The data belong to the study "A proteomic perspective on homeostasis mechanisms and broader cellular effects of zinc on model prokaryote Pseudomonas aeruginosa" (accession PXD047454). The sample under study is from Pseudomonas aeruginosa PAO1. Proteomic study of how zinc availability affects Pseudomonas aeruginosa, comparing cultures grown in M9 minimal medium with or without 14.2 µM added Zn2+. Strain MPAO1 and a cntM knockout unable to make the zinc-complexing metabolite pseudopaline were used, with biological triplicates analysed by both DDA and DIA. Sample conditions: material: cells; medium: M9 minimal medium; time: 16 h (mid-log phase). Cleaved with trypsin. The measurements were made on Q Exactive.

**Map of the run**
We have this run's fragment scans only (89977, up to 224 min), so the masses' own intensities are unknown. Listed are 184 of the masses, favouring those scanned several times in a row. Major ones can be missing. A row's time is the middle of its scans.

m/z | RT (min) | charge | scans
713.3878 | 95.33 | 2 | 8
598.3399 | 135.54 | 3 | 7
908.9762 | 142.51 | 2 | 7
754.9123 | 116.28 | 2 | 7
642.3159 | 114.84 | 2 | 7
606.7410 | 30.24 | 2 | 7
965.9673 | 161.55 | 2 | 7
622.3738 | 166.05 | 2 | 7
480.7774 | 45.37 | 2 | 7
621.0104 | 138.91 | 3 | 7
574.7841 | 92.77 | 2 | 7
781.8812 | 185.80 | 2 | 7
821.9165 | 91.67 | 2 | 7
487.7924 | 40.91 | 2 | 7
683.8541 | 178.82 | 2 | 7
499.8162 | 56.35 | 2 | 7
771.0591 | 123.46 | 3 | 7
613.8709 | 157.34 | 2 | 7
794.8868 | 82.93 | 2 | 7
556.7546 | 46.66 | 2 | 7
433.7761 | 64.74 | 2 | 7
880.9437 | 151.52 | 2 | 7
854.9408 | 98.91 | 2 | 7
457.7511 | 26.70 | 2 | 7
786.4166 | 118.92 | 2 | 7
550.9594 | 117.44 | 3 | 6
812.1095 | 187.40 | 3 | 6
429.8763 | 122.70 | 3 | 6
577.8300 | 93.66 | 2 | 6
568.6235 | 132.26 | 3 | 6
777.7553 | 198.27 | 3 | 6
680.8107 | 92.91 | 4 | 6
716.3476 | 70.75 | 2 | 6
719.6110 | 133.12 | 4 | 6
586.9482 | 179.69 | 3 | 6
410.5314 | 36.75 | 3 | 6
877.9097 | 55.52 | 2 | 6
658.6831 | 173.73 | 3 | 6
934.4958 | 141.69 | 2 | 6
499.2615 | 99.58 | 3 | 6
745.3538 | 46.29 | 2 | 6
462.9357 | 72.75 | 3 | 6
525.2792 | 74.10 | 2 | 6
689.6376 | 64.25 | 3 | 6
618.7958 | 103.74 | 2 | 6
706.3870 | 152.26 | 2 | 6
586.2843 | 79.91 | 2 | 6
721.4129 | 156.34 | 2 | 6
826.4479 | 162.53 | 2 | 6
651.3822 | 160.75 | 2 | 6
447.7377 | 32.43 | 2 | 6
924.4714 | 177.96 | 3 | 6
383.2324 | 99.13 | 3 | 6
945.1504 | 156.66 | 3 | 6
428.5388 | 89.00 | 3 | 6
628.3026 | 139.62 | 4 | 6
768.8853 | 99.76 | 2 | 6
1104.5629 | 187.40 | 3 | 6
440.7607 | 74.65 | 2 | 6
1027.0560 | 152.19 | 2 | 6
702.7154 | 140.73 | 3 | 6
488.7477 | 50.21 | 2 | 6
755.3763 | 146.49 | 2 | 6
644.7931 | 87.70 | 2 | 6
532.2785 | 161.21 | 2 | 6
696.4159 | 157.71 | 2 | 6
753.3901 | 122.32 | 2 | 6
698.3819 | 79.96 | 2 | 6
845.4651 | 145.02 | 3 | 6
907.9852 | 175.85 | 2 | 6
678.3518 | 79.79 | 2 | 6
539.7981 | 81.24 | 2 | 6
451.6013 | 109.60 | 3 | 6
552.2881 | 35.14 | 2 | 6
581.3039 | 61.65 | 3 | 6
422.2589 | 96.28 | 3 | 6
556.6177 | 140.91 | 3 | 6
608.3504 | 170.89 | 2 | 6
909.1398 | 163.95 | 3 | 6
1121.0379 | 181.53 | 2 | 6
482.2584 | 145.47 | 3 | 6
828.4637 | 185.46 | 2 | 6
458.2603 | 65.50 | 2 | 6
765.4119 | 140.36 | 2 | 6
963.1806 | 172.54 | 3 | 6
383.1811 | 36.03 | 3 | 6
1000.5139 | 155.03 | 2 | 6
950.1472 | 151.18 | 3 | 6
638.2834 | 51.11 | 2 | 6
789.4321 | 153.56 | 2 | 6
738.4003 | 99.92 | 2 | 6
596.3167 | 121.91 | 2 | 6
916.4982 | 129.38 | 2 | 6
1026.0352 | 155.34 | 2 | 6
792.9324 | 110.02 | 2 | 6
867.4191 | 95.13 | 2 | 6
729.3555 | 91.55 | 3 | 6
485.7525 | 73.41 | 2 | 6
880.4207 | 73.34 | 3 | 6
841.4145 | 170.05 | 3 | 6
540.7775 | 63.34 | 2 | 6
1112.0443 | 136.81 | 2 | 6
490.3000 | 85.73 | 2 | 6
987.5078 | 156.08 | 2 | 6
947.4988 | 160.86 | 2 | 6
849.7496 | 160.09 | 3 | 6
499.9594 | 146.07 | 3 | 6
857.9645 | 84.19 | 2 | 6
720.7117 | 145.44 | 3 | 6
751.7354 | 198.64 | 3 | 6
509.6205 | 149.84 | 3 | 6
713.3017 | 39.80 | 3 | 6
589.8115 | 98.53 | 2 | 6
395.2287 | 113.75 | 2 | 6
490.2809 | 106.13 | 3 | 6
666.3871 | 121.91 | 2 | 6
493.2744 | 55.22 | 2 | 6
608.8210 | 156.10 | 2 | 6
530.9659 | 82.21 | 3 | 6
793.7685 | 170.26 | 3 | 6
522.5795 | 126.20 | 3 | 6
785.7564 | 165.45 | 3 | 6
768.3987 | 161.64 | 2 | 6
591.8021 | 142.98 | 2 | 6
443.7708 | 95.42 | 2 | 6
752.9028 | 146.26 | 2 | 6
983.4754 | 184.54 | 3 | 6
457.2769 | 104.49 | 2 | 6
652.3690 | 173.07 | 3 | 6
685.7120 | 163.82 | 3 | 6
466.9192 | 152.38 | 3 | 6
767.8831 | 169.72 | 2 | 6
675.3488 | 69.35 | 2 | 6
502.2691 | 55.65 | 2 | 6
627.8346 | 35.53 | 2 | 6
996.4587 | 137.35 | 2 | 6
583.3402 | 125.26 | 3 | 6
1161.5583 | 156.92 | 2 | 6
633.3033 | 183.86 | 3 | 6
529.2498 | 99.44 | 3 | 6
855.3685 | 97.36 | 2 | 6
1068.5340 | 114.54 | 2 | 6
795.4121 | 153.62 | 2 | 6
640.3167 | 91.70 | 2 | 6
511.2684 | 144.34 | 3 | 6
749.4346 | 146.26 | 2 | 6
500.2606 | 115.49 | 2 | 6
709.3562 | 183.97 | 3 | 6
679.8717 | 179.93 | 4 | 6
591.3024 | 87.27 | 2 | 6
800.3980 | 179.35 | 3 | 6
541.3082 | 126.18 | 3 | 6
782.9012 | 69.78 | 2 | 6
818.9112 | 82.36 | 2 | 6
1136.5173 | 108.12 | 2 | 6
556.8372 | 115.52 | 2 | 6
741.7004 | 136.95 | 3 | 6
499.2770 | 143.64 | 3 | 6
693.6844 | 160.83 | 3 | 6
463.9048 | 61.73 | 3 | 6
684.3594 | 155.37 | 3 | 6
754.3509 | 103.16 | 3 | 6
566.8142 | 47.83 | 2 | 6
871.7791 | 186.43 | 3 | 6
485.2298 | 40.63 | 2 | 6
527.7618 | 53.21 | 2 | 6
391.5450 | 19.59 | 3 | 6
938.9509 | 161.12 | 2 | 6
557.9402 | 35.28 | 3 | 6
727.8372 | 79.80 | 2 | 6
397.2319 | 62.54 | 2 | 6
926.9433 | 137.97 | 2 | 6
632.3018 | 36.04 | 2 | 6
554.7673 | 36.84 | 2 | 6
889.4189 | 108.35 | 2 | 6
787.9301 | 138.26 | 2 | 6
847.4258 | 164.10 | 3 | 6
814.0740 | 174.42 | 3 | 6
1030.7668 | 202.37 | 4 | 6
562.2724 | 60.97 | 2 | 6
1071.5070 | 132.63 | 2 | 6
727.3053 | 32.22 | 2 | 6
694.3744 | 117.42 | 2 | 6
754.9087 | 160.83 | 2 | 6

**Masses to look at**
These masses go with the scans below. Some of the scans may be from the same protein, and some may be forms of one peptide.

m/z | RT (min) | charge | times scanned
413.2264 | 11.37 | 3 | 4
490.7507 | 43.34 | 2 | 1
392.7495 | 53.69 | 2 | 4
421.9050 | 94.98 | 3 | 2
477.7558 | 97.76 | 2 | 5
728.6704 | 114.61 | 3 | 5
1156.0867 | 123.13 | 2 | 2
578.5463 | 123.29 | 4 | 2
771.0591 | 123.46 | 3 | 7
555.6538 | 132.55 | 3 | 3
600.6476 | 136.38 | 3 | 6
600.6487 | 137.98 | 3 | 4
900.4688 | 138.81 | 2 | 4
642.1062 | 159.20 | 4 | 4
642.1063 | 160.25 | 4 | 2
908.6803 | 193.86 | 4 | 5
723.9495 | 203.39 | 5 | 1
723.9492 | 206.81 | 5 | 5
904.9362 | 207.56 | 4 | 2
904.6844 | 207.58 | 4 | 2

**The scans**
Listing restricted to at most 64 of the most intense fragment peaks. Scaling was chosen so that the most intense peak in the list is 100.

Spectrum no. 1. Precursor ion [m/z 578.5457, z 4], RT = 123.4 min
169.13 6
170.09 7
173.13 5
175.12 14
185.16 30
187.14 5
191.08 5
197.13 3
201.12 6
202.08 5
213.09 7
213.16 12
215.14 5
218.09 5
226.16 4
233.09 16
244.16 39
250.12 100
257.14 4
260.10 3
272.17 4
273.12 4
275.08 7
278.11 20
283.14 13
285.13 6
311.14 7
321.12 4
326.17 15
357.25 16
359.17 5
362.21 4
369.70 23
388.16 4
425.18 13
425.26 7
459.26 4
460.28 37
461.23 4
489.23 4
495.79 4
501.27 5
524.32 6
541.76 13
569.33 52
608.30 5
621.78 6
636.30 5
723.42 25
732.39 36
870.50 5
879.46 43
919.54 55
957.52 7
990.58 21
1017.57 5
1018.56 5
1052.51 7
Assignments: y1 175.12 | y3 425.26 | y6 723.42 | y6++ 362.21 | y8 919.54 | y8++ 460.28 | y9 990.58 | y9++ 495.79 | b2 213.16 | a2 185.16 | internal-SNA 273.12 | internal-NC(+57.02)L 388.16
ID: IVSNASC(+57.02)TTNC(+57.02)LAPVAQVLHR - 0.90
Further peaks fit a co-eluting peptide: NYFYPDLPK (2+), giving y2 244.16 | b2 278.11 | y3 357.25 | b3 425.18 | y5 569.33 | y6 732.39 | y7 879.46

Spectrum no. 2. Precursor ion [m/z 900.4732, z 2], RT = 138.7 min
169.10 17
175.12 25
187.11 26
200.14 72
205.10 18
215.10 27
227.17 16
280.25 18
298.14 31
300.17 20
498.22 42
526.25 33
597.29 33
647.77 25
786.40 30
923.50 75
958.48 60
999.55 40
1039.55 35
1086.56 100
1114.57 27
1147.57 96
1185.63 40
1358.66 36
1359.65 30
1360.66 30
Assignments: y1 175.12 | y8 923.50 | y9 1086.56 | y10 1185.63 | b2 215.10 | b5-H2O 498.22 | b6-H2O 597.29 | a2 187.11
ID: DVEATVVYGVNHEVLR - 0.90

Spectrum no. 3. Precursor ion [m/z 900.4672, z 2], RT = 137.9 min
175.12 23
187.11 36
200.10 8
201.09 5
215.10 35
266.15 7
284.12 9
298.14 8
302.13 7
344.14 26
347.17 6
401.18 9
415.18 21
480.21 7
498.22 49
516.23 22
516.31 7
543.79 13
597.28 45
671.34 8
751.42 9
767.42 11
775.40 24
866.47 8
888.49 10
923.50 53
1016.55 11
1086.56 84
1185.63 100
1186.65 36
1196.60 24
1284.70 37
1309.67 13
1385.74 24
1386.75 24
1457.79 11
The same precursor as scan 2. Shared peaks include that scan's b2, y1, y8, y9 and y10.
Assignments: y1 175.12 | y4 516.31 | y6 767.42 | y7 866.47 | y8 923.50 | y9 1086.56 | y9++ 543.79 | y10 1185.63 | y11 1284.70 | y12 1385.74 | b2 215.10 | b3 344.14 | b4 415.18 | b5 516.23 | b5-H2O 498.22 | b6-H2O 597.28 | a2 187.11 | internal-EA 201.09 | internal-EAT-H2O 284.12 | internal-EAT 302.13 | y12 iso1 1386.75
ID: DVEATVVYGVNHEVLR - 0.99

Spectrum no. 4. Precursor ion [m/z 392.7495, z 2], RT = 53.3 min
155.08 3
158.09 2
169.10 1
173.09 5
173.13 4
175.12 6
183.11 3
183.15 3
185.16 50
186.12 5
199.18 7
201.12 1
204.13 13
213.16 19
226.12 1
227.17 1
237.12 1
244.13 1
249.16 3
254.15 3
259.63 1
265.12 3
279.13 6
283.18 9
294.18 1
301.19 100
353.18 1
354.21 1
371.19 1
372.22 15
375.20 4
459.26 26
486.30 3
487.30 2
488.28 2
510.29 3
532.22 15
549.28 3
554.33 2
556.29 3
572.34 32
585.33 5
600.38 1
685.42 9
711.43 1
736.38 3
Assignments: y2 204.13 | y3 301.19 | y4 372.22 | y5 459.26 | y6 572.34 | y7 685.42 | b2 213.16 | y2-H2O 186.12 | y3-H2O 283.18 | y4-H2O 354.21 | y6-H2O 554.33 | a2 185.16 | internal-PG 155.08 | internal-AP 169.10 | internal-IS-CO 173.13 | internal-IS-H2O 183.11 | internal-LI-CO 199.18 | internal-IS 201.12 | internal-APG 226.12 | internal-LI 227.17
ID: VLISAPGK - 0.99

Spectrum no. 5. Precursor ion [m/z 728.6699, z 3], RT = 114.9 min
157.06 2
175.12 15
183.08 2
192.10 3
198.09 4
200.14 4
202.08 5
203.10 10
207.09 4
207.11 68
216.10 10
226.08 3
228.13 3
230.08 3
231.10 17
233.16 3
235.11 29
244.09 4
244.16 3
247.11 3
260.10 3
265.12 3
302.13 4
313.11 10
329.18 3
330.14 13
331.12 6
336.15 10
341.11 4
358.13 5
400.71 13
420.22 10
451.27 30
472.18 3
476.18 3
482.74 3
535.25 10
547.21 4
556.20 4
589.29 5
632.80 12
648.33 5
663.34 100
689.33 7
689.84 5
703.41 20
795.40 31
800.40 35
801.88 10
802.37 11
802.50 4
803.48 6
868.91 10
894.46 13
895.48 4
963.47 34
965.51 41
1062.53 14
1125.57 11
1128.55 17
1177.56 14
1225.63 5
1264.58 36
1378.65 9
Assignments: y1 175.12 | y3 451.27 | y5 663.34 | y6 800.40 | y6++ 400.71 | y7 963.47 | y8 1062.53 | y9 1177.56 | y9++ 589.29 | y10 1264.58 | y10++ 632.80 | b2 235.11 | b3 336.15 | y13-NH3++ 801.88 | b5-H2O 547.21 | a2 207.11 | internal-TN-H2O 198.09 | internal-NL-CO 200.14 | internal-ND-CO 202.08 | internal-TN 216.10 | internal-NL 228.13 | internal-ND 230.08 | internal-DQ 244.09 | internal-YT-H2O 247.11 | internal-YT 265.12 | internal-SDV 302.13 | internal-TND-H2O 313.11 | internal-TND 331.12 | internal-NDQ 358.13 | internal-NDQN 472.18
ID: AYTNDQNLSDVYHPDLYR - 0.99

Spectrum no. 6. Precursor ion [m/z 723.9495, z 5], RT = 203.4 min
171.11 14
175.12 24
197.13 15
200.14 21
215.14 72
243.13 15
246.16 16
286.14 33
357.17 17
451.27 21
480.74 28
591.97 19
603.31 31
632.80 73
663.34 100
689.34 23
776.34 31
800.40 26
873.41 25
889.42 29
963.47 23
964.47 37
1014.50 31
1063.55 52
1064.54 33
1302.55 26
Relative to scan 5, the neutral mass is about 1431.72 Da heavier. Recurring here: that scan's y1, y3, y5, y6, y7 and y10++.
Assignments: y1 175.12 | y3 451.27 | y5 663.34 | y6 800.40 | y7 963.47 | y10++ 632.80 | y11++ 689.34 | b2 243.13 | a2 215.14 | internal-LG 171.11
ID: ELGIEHGLMTTIHAYTNDQNLSDVYHPDLYR - 0.90

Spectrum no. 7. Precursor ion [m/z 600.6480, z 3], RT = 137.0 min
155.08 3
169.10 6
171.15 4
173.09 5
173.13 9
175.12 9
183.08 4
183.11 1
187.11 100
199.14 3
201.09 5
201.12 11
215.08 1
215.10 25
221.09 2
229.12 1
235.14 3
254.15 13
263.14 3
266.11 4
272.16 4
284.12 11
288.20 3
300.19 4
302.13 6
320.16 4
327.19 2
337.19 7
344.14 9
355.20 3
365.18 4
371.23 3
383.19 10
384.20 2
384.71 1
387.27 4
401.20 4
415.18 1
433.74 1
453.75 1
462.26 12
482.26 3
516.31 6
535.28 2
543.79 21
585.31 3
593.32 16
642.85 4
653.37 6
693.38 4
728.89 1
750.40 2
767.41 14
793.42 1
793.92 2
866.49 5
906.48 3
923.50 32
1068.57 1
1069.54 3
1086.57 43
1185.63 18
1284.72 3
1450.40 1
The same neutral mass as scan 3, in a different charge state. Shared peaks include scan 3's b4, y1, y4, y6, y8, y9, y9++ and y10.
Assignments: y1 175.12 | y2 288.20 | y3 387.27 | y4 516.31 | y5 653.37 | y5++ 327.19 | y6 767.41 | y7++ 433.74 | y8 923.50 | y8++ 462.26 | y9 1086.57 | y9++ 543.79 | y10 1185.63 | y10++ 593.32 | y11++ 642.85 | y12++ 693.38 | y13++ 728.89 | y14++ 793.42 | b2 215.10 | b3 344.14 | b4 415.18 | y8-NH3 906.48 | y8-NH3++ 453.75 | y9-NH3 1069.54 | y9-NH3++ 535.28 | a2 187.11 | internal-AT-H2O 155.08 | internal-VV-CO 171.15 | internal-AT 173.09 | internal-TV-CO 173.13 | internal-EA-H2O 183.08 | internal-TV-H2O 183.11 | internal-VV 199.14 | internal-EA 201.09 | internal-TV 201.12 | internal-YG 221.09 | internal-VE 229.12 | internal-VY-CO 235.14 | internal-ATV-H2O 254.15 | internal-VY 263.14 | internal-ATV 272.16 | internal-EAT-H2O 284.12 | internal-TVV 300.19 | internal-EAT 302.13 | internal-VYG 320.16 | internal-ATVV 371.23 | internal-VEAT 401.20 | y14++ iso1 793.92
ID: DVEATVVYGVNHEVLR - 0.99

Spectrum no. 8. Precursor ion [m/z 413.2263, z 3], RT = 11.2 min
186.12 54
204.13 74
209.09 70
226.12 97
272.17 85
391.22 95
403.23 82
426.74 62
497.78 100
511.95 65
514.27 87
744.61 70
Assignments: y2 204.13 | y5 403.23 | y8++ 391.22 | y9++ 426.74 | y11++ 497.78 | y2-H2O 186.12 | y6-NH3 514.27 | b2-H2O 226.12
ID: DKAAAHLQAGAGK - 0.90

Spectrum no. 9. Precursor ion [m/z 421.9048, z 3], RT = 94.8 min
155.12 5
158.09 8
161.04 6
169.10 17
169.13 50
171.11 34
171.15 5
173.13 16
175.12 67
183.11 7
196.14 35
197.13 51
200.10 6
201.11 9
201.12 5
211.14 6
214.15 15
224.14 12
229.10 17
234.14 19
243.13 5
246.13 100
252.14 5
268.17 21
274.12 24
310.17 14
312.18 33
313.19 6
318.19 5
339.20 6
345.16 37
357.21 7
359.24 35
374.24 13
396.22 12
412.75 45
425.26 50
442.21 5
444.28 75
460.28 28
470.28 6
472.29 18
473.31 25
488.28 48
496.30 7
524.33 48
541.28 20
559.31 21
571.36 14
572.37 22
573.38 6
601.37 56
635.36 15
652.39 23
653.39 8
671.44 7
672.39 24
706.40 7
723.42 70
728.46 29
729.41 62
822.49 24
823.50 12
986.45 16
Against scan 1, this peptide measures about 1047.46 Da lighter. Recurring here: that scan's y1, y3, y6 and y8++.
Assignments: y1 175.12 | y2 312.18 | y3 425.26 | y4 524.33 | y5 652.39 | y6 723.42 | y7 822.49 | y8++ 460.28 | b2 274.12 | b3 345.16 | b4 442.21 | b5 541.28 | y1-NH3 158.09 | y5-NH3 635.36 | y5-NH3++ 318.19 | y6-NH3 706.40 | a2 246.13 | internal-APV 268.17 | internal-APVA 339.20 | internal-PVAQ 396.22
ID: C(+57.02)LAPVAQVLHR - 0.99

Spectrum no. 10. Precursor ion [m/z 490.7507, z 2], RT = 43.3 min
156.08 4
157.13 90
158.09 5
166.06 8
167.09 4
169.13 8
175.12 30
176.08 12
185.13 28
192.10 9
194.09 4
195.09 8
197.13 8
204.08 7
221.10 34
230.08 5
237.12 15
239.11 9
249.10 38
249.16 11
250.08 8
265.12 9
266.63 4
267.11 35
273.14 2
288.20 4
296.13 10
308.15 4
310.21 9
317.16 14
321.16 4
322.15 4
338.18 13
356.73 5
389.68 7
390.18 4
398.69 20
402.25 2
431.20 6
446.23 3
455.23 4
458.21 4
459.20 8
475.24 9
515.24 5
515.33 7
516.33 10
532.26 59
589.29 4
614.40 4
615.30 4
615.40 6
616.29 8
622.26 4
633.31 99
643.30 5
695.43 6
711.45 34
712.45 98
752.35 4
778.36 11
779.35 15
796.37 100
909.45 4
Assignments: y1 175.12 | y2 338.18 | y3 475.24 | y4 532.26 | y4++ 266.63 | y5 633.31 | y5++ 317.16 | y6 796.37 | y6++ 398.69 | y7 909.45 | y7++ 455.23 | b2 185.13 | y1-NH3 158.09 | y2-NH3 321.16 | y3-NH3 458.21 | y4-NH3 515.24 | y5-H2O 615.30 | y5-NH3 616.29 | y5-H2O++ 308.15 | y6-H2O 778.36 | y6-NH3 779.35 | y6-H2O++ 389.68 | y6-NH3++ 390.18 | y7-H2O++ 446.23 | a2 157.13 | internal-GH-CO 167.09 | internal-GH 195.09 | internal-YT-CO 237.12 | internal-YT 265.12 | internal-TGH 296.13 | internal-YTGH 459.20
ID: ALYTGHYR - 0.99
Further peaks fit a co-eluting peptide: EHPVLLNR (2+), giving b2 267.11 | y3 402.25 | y4 515.33 | y5 614.40 | y6 711.45

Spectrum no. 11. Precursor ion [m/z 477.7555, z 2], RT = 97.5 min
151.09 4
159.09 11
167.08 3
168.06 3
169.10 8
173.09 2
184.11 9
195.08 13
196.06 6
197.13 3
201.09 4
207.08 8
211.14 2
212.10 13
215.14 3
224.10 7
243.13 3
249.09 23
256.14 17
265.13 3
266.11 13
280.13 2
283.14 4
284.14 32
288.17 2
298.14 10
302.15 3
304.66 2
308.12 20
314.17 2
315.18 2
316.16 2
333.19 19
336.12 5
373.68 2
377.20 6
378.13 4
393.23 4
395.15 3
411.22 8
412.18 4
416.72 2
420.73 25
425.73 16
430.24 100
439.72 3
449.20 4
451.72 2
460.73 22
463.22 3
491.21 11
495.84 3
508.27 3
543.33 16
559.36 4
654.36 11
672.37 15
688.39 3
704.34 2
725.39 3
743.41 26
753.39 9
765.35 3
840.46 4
Assignments: y2 333.19 | y3 430.24 | y4 543.33 | y5 672.37 | y6 743.41 | y7 840.46 | y7++ 420.73 | b2 212.10 | b3 283.14 | b4 412.18 | y2-H2O 315.18 | y2-NH3 316.16 | y5-H2O 654.36 | y6-H2O 725.39 | b2-NH3 195.08 | b3-H2O 265.13 | b3-NH3 266.11 | b4-NH3 395.15 | a2 184.11 | internal-PA 169.10 | internal-AE-CO 173.09 | internal-AE 201.09 | internal-LP 211.14 | internal-EL-CO 215.14 | internal-EL 243.13 | internal-PW-CO 256.14 | internal-PAE-H2O 280.13 | internal-PW 284.14 | internal-PAE 298.14 | internal-AEL 314.17 | internal-PAEL 411.22 | internal-PAELP 508.27 | imm(W) 159.09
ID: NPAELPWK - 0.99

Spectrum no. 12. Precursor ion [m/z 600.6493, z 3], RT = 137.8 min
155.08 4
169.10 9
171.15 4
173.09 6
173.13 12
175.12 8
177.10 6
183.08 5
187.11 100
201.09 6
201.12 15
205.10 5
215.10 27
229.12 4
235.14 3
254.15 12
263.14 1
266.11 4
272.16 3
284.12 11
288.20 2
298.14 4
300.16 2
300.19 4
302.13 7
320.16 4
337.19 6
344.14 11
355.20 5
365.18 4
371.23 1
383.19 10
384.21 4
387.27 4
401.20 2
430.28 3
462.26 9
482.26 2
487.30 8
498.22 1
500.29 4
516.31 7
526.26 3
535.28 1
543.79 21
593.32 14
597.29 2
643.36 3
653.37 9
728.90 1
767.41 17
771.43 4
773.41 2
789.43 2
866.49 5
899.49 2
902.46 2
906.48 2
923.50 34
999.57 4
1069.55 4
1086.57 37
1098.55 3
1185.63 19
Same precursor as scan 7. The peaks in common include that scan's y6, y8, y8++, y9, y9++, y10, y10++ and y13++.
Assignments: y1 175.12 | y2 288.20 | y3 387.27 | y4 516.31 | y5 653.37 | y6 767.41 | y6++ 384.21 | y7 866.49 | y8 923.50 | y8++ 462.26 | y9 1086.57 | y9++ 543.79 | y10 1185.63 | y10++ 593.32 | y13++ 728.90 | b2 215.10 | b3 344.14 | y8-NH3 906.48 | y9-NH3 1069.55 | b5-H2O 498.22 | a2 187.11 | internal-AT-H2O 155.08 | internal-AT 173.09 | internal-TV-CO 173.13 | internal-EA-H2O 183.08 | internal-EA 201.09 | internal-TV 201.12 | internal-VE 229.12 | internal-VY-CO 235.14 | internal-ATV-H2O 254.15 | internal-VY 263.14 | internal-ATV 272.16 | internal-EAT-H2O 284.12 | internal-VEA 300.16 | internal-TVV 300.19 | internal-EAT 302.13 | internal-VYG 320.16 | internal-ATVV 371.23 | internal-VEAT 401.20
ID: DVEATVVYGVNHEVLR - 0.99

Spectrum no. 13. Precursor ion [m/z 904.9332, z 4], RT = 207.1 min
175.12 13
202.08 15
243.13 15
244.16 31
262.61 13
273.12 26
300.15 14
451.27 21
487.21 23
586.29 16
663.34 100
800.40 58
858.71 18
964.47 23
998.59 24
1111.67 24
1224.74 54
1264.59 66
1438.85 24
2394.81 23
Assignments: y1 175.12 | y3 451.27 | y5 663.34 | y6 800.40 | y10 1264.59 | b2 243.13 | b3 300.15
ID: ELGIEHGLMTTIHAYTNDQNLSDVYHPDLYR selected as M+1 - 0.50; alternatively ELGIEHGLMTTIHAYTN(+0.98)DQNLSDVYHPDLYR - 0.05
A deamidated peptide is hard to tell from a heavier isotope of the unmodified one.

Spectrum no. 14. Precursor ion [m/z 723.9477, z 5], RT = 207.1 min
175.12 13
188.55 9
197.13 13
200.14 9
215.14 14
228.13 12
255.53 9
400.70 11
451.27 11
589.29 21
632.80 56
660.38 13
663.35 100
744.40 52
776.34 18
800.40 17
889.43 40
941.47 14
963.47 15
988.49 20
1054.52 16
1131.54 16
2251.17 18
The same precursor as scan 6, but 4 min later. Shared peaks include that scan's y1, y3, y5, y6, y7 and y10++.
Assignments: y1 175.12 | y3 451.27 | y5 663.35 | y6 800.40 | y6++ 400.70 | y7 963.47 | y9++ 589.29 | y10++ 632.80 | b17++ 941.47 | a2 215.14 | internal-NL-CO 200.14 | internal-NL 228.13
ID: ELGIEHGLMTTIHAYTNDQNLSDVYHPDLYR - 0.90

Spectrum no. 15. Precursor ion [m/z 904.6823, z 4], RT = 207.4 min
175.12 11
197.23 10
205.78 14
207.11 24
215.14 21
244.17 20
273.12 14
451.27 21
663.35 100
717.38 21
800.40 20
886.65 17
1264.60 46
The same neutral mass as scan 14, at another charge and at about the same time. Recurring here: scan 14's y1, y3, y5 and y6.
Assignments: y1 175.12 | y3 451.27 | y5 663.35 | y6 800.40 | y10 1264.60 | a2 215.14
ID: ELGIEHGLMTTIHAYTNDQNLSDVYHPDLYR - 0.60

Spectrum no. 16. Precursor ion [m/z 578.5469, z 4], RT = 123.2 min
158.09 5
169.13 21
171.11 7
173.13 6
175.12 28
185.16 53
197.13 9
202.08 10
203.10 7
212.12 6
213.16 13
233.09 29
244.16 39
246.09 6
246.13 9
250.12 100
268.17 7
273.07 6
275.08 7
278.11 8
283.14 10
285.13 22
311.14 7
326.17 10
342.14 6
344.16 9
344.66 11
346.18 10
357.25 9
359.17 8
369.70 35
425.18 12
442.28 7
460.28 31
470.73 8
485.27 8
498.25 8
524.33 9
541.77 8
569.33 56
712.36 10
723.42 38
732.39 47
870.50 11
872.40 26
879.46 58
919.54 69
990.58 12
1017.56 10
The same precursor as scan 1 and at about the same time. Shared peaks include that scan's b2, y1, y6, y8, y8++ and y9.
Assignments: y1 175.12 | y4 524.33 | y6 723.42 | y8 919.54 | y8++ 460.28 | y9 990.58 | b2 213.16 | b5 485.27 | y1-NH3 158.09 | a2 185.16 | internal-APV 268.17
ID: IVSNASC(+57.02)TTNC(+57.02)LAPVAQVLHR - 0.90
Further peaks fit a co-eluting peptide: NYFYPDLPK (2+), giving y2 244.16 | b2 278.11 | y3 357.25 | b3 425.18 | y5 569.33 | y6 732.39 | y7 879.46

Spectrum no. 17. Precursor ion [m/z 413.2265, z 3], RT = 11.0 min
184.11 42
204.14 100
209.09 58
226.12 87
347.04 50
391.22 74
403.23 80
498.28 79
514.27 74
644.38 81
The same precursor as scan 8 and at about the same time. The peaks in common include that scan's y2, y5 and y8++.
Assignments: y2 204.14 | y5 403.23 | y7 644.38 | y8++ 391.22 | y6-NH3 514.27 | b2-H2O 226.12
ID: DKAAAHLQAGAGK - 0.90

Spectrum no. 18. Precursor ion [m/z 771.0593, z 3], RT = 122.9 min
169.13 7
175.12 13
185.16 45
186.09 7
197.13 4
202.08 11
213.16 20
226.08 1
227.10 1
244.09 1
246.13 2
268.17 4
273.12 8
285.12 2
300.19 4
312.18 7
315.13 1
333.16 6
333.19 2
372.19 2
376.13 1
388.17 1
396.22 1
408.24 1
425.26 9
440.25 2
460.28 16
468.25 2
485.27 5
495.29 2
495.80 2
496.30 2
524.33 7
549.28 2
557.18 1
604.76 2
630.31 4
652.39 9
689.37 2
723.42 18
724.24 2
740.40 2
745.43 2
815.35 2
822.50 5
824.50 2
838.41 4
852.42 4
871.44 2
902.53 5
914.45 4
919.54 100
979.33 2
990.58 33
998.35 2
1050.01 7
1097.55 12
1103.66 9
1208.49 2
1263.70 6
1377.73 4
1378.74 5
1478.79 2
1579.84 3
Same neutral mass as scan 1, at another charge and at about the same time. Shared peaks include that scan's b2, y1, y3, y6, y8, y8++, y9 and y9++.
Assignments: y1 175.12 | y2 312.18 | y3 425.26 | y4 524.33 | y5 652.39 | y6 723.42 | y7 822.50 | y8 919.54 | y8++ 460.28 | y9 990.58 | y9++ 495.80 | y10 1103.66 | y11 1263.70 | y12 1377.73 | y12++ 689.37 | y13 1478.79 | y14 1579.84 | y19++ 1050.01 | b2 213.16 | b3 300.19 | b5 485.27 | b11 1208.49 | y3-NH3 408.24 | y8-NH3 902.53 | b4-H2O 396.22 | b5-NH3 468.25 | a2 185.16 | internal-PV-CO 169.13 | internal-NA 186.09 | internal-PV 197.13 | internal-SN 202.08 | internal-APV 268.17 | internal-SNA 273.12 | internal-VSNA 372.19 | internal-TNC(+57.02) 376.13 | internal-PVAQV 495.29 | y12 iso1 1378.74
ID: IVSNASC(+57.02)TTNC(+57.02)LAPVAQVLHR - 0.99

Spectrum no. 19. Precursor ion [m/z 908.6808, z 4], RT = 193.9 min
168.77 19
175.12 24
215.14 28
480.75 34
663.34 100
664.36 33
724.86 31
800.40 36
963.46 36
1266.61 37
Relative to scan 6, this peptide measures about 15.98 Da heavier. Shared peaks include that scan's y1, y5, y6 and y7.
Assignments: y1 175.12 | y5 663.34 | y6 800.40 | y7 963.46 | b13++ 724.86 | a2 215.14
ID: ELGIEHGLM(+15.99)TTIHAYTNDQNLSDVYHPDLYR - 0.60

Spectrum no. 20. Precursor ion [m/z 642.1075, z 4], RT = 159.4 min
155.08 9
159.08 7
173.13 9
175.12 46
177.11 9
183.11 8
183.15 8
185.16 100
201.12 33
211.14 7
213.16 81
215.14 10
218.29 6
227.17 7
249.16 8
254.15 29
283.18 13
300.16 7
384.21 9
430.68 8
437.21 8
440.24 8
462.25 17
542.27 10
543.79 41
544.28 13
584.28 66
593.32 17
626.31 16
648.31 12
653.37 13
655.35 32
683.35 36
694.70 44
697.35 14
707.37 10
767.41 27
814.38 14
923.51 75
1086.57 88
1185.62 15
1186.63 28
Compared with scan 2, this peptide measures about 765.47 Da heavier. Shared peaks include that scan's y1, y8, y9 and y10.
Assignments: y1 175.12 | y5 653.37 | y6 767.41 | y6++ 384.21 | y8 923.51 | y8++ 462.25 | y9 1086.57 | y9++ 543.79 | y10 1185.62 | y10++ 593.32 | y19+++ 694.70 | b2 213.16 | a2 185.16 | internal-PG 155.08 | internal-SA 159.08 | internal-IS-CO 173.13 | internal-IS-H2O 183.11 | internal-IS 201.12 | internal-LI 227.17 | internal-PGK 283.18 | internal-VEA 300.16 | internal-PGKDVE 626.31
ID: VLISAPGKDVEATVVYGVNHEVLR - 0.90

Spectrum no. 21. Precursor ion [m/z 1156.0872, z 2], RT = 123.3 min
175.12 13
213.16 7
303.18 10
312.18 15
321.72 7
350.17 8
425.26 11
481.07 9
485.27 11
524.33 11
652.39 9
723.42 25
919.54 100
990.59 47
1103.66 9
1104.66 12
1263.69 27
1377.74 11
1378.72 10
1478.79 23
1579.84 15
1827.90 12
Same neutral mass as scan 16, at another charge and at about the same time. The peaks in common include that scan's b2, b5, y1, y4, y6, y8 and y9.
Assignments: y1 175.12 | y2 312.18 | y3 425.26 | y4 524.33 | y5 652.39 | y6 723.42 | y8 919.54 | y9 990.59 | y10 1103.66 | y11 1263.69 | y12 1377.74 | y13 1478.79 | y14 1579.84 | b2 213.16 | b5 485.27 | y10 iso1 1104.66
ID: IVSNASC(+57.02)TTNC(+57.02)LAPVAQVLHR - 0.99

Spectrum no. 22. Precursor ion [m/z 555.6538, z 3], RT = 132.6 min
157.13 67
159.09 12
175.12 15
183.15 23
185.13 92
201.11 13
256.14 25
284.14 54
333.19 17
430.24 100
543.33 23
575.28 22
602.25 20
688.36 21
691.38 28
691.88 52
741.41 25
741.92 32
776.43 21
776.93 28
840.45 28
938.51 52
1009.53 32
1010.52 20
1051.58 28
Compared with scan 11, this peptide measures about 710.44 Da heavier. Recurring here: that scan's y2, y3, y4 and y7.
Assignments: y2 333.19 | y3 430.24 | y4 543.33 | y7 840.45 | y12++ 691.38 | y14++ 776.43 | b2 185.13 | a2 157.13 | internal-PW-CO 256.14 | internal-PW 284.14 | imm(W) 159.09 | y14++ iso1 776.93
ID: IAVSAIRNPAELPWK - 0.99

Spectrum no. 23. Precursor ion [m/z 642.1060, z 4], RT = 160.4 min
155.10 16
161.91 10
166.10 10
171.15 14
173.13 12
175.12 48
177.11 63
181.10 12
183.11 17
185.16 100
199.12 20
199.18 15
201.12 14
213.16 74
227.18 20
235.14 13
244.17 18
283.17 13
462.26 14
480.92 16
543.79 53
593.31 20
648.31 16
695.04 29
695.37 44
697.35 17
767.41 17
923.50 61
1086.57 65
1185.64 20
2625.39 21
Same precursor as scan 20. Shared peaks include scan 20's b2, y1, y6, y8, y9, y9++ and y10.
Assignments: y1 175.12 | y6 767.41 | y8 923.50 | y9 1086.57 | y9++ 543.79 | y10 1185.64 | b2 213.16 | a2 185.16 | internal-IS-CO 173.13 | internal-IS-H2O 183.11 | internal-LI-CO 199.18 | internal-IS 201.12 | internal-LI 227.18 | internal-PGK 283.17
ID: VLISAPGKDVEATVVYGVNHEVLR - 0.90

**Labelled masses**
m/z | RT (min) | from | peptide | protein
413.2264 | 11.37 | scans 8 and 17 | DKAAAHLQAGAGK | gap
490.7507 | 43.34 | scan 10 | ALYTGHYR | gap
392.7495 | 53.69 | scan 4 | VLISAPGK | gap
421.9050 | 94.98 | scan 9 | C(+57.02)LAPVAQVLHR | gap
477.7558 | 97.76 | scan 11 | NPAELPWK | gap
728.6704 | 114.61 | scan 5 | AYTNDQNLSDVYHPDLYR | gap
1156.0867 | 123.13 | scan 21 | IVSNASC(+57.02)TTNC(+57.02)LAPVAQVLHR | gap
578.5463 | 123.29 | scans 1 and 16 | IVSNASC(+57.02)TTNC(+57.02)LAPVAQVLHR | gap
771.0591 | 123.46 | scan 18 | IVSNASC(+57.02)TTNC(+57.02)LAPVAQVLHR | gap
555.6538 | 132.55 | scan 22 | IAVSAIRNPAELPWK | gap
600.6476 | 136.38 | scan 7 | DVEATVVYGVNHEVLR | gap
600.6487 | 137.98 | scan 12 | DVEATVVYGVNHEVLR | gap
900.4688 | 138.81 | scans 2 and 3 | DVEATVVYGVNHEVLR | gap
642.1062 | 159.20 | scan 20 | VLISAPGKDVEATVVYGVNHEVLR | gap
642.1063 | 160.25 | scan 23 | VLISAPGKDVEATVVYGVNHEVLR | gap
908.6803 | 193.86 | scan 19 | ELGIEHGLM(+15.99)TTIHAYTNDQNLSDVYHPDLYR (uncertain) | gap, if the peptide is right
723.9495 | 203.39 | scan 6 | ELGIEHGLMTTIHAYTNDQNLSDVYHPDLYR | gap
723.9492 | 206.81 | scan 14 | ELGIEHGLMTTIHAYTNDQNLSDVYHPDLYR | gap
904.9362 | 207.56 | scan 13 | ELGIEHGLMTTIHAYTNDQNLSDVYHPDLYR selected as M+1 (only a guess) | gap, if the peptide is right
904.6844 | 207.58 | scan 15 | ELGIEHGLMTTIHAYTNDQNLSDVYHPDLYR (uncertain) | gap, if the peptide is right

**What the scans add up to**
- Scans 1, 2, 3, 4, 5, 6, 7, 8, 9, 10, 11, 12, 14, 16, 17, 18, 20, 21, 22 and 23: 11 peptides of Glyceraldehyde-3-phosphate dehydrogenase (gap, P27726). These scans cover residues 20-27, 75-89, 107-143 and 148-199 of its 334 residues. Scans 13, 15 and 19 may belong here too.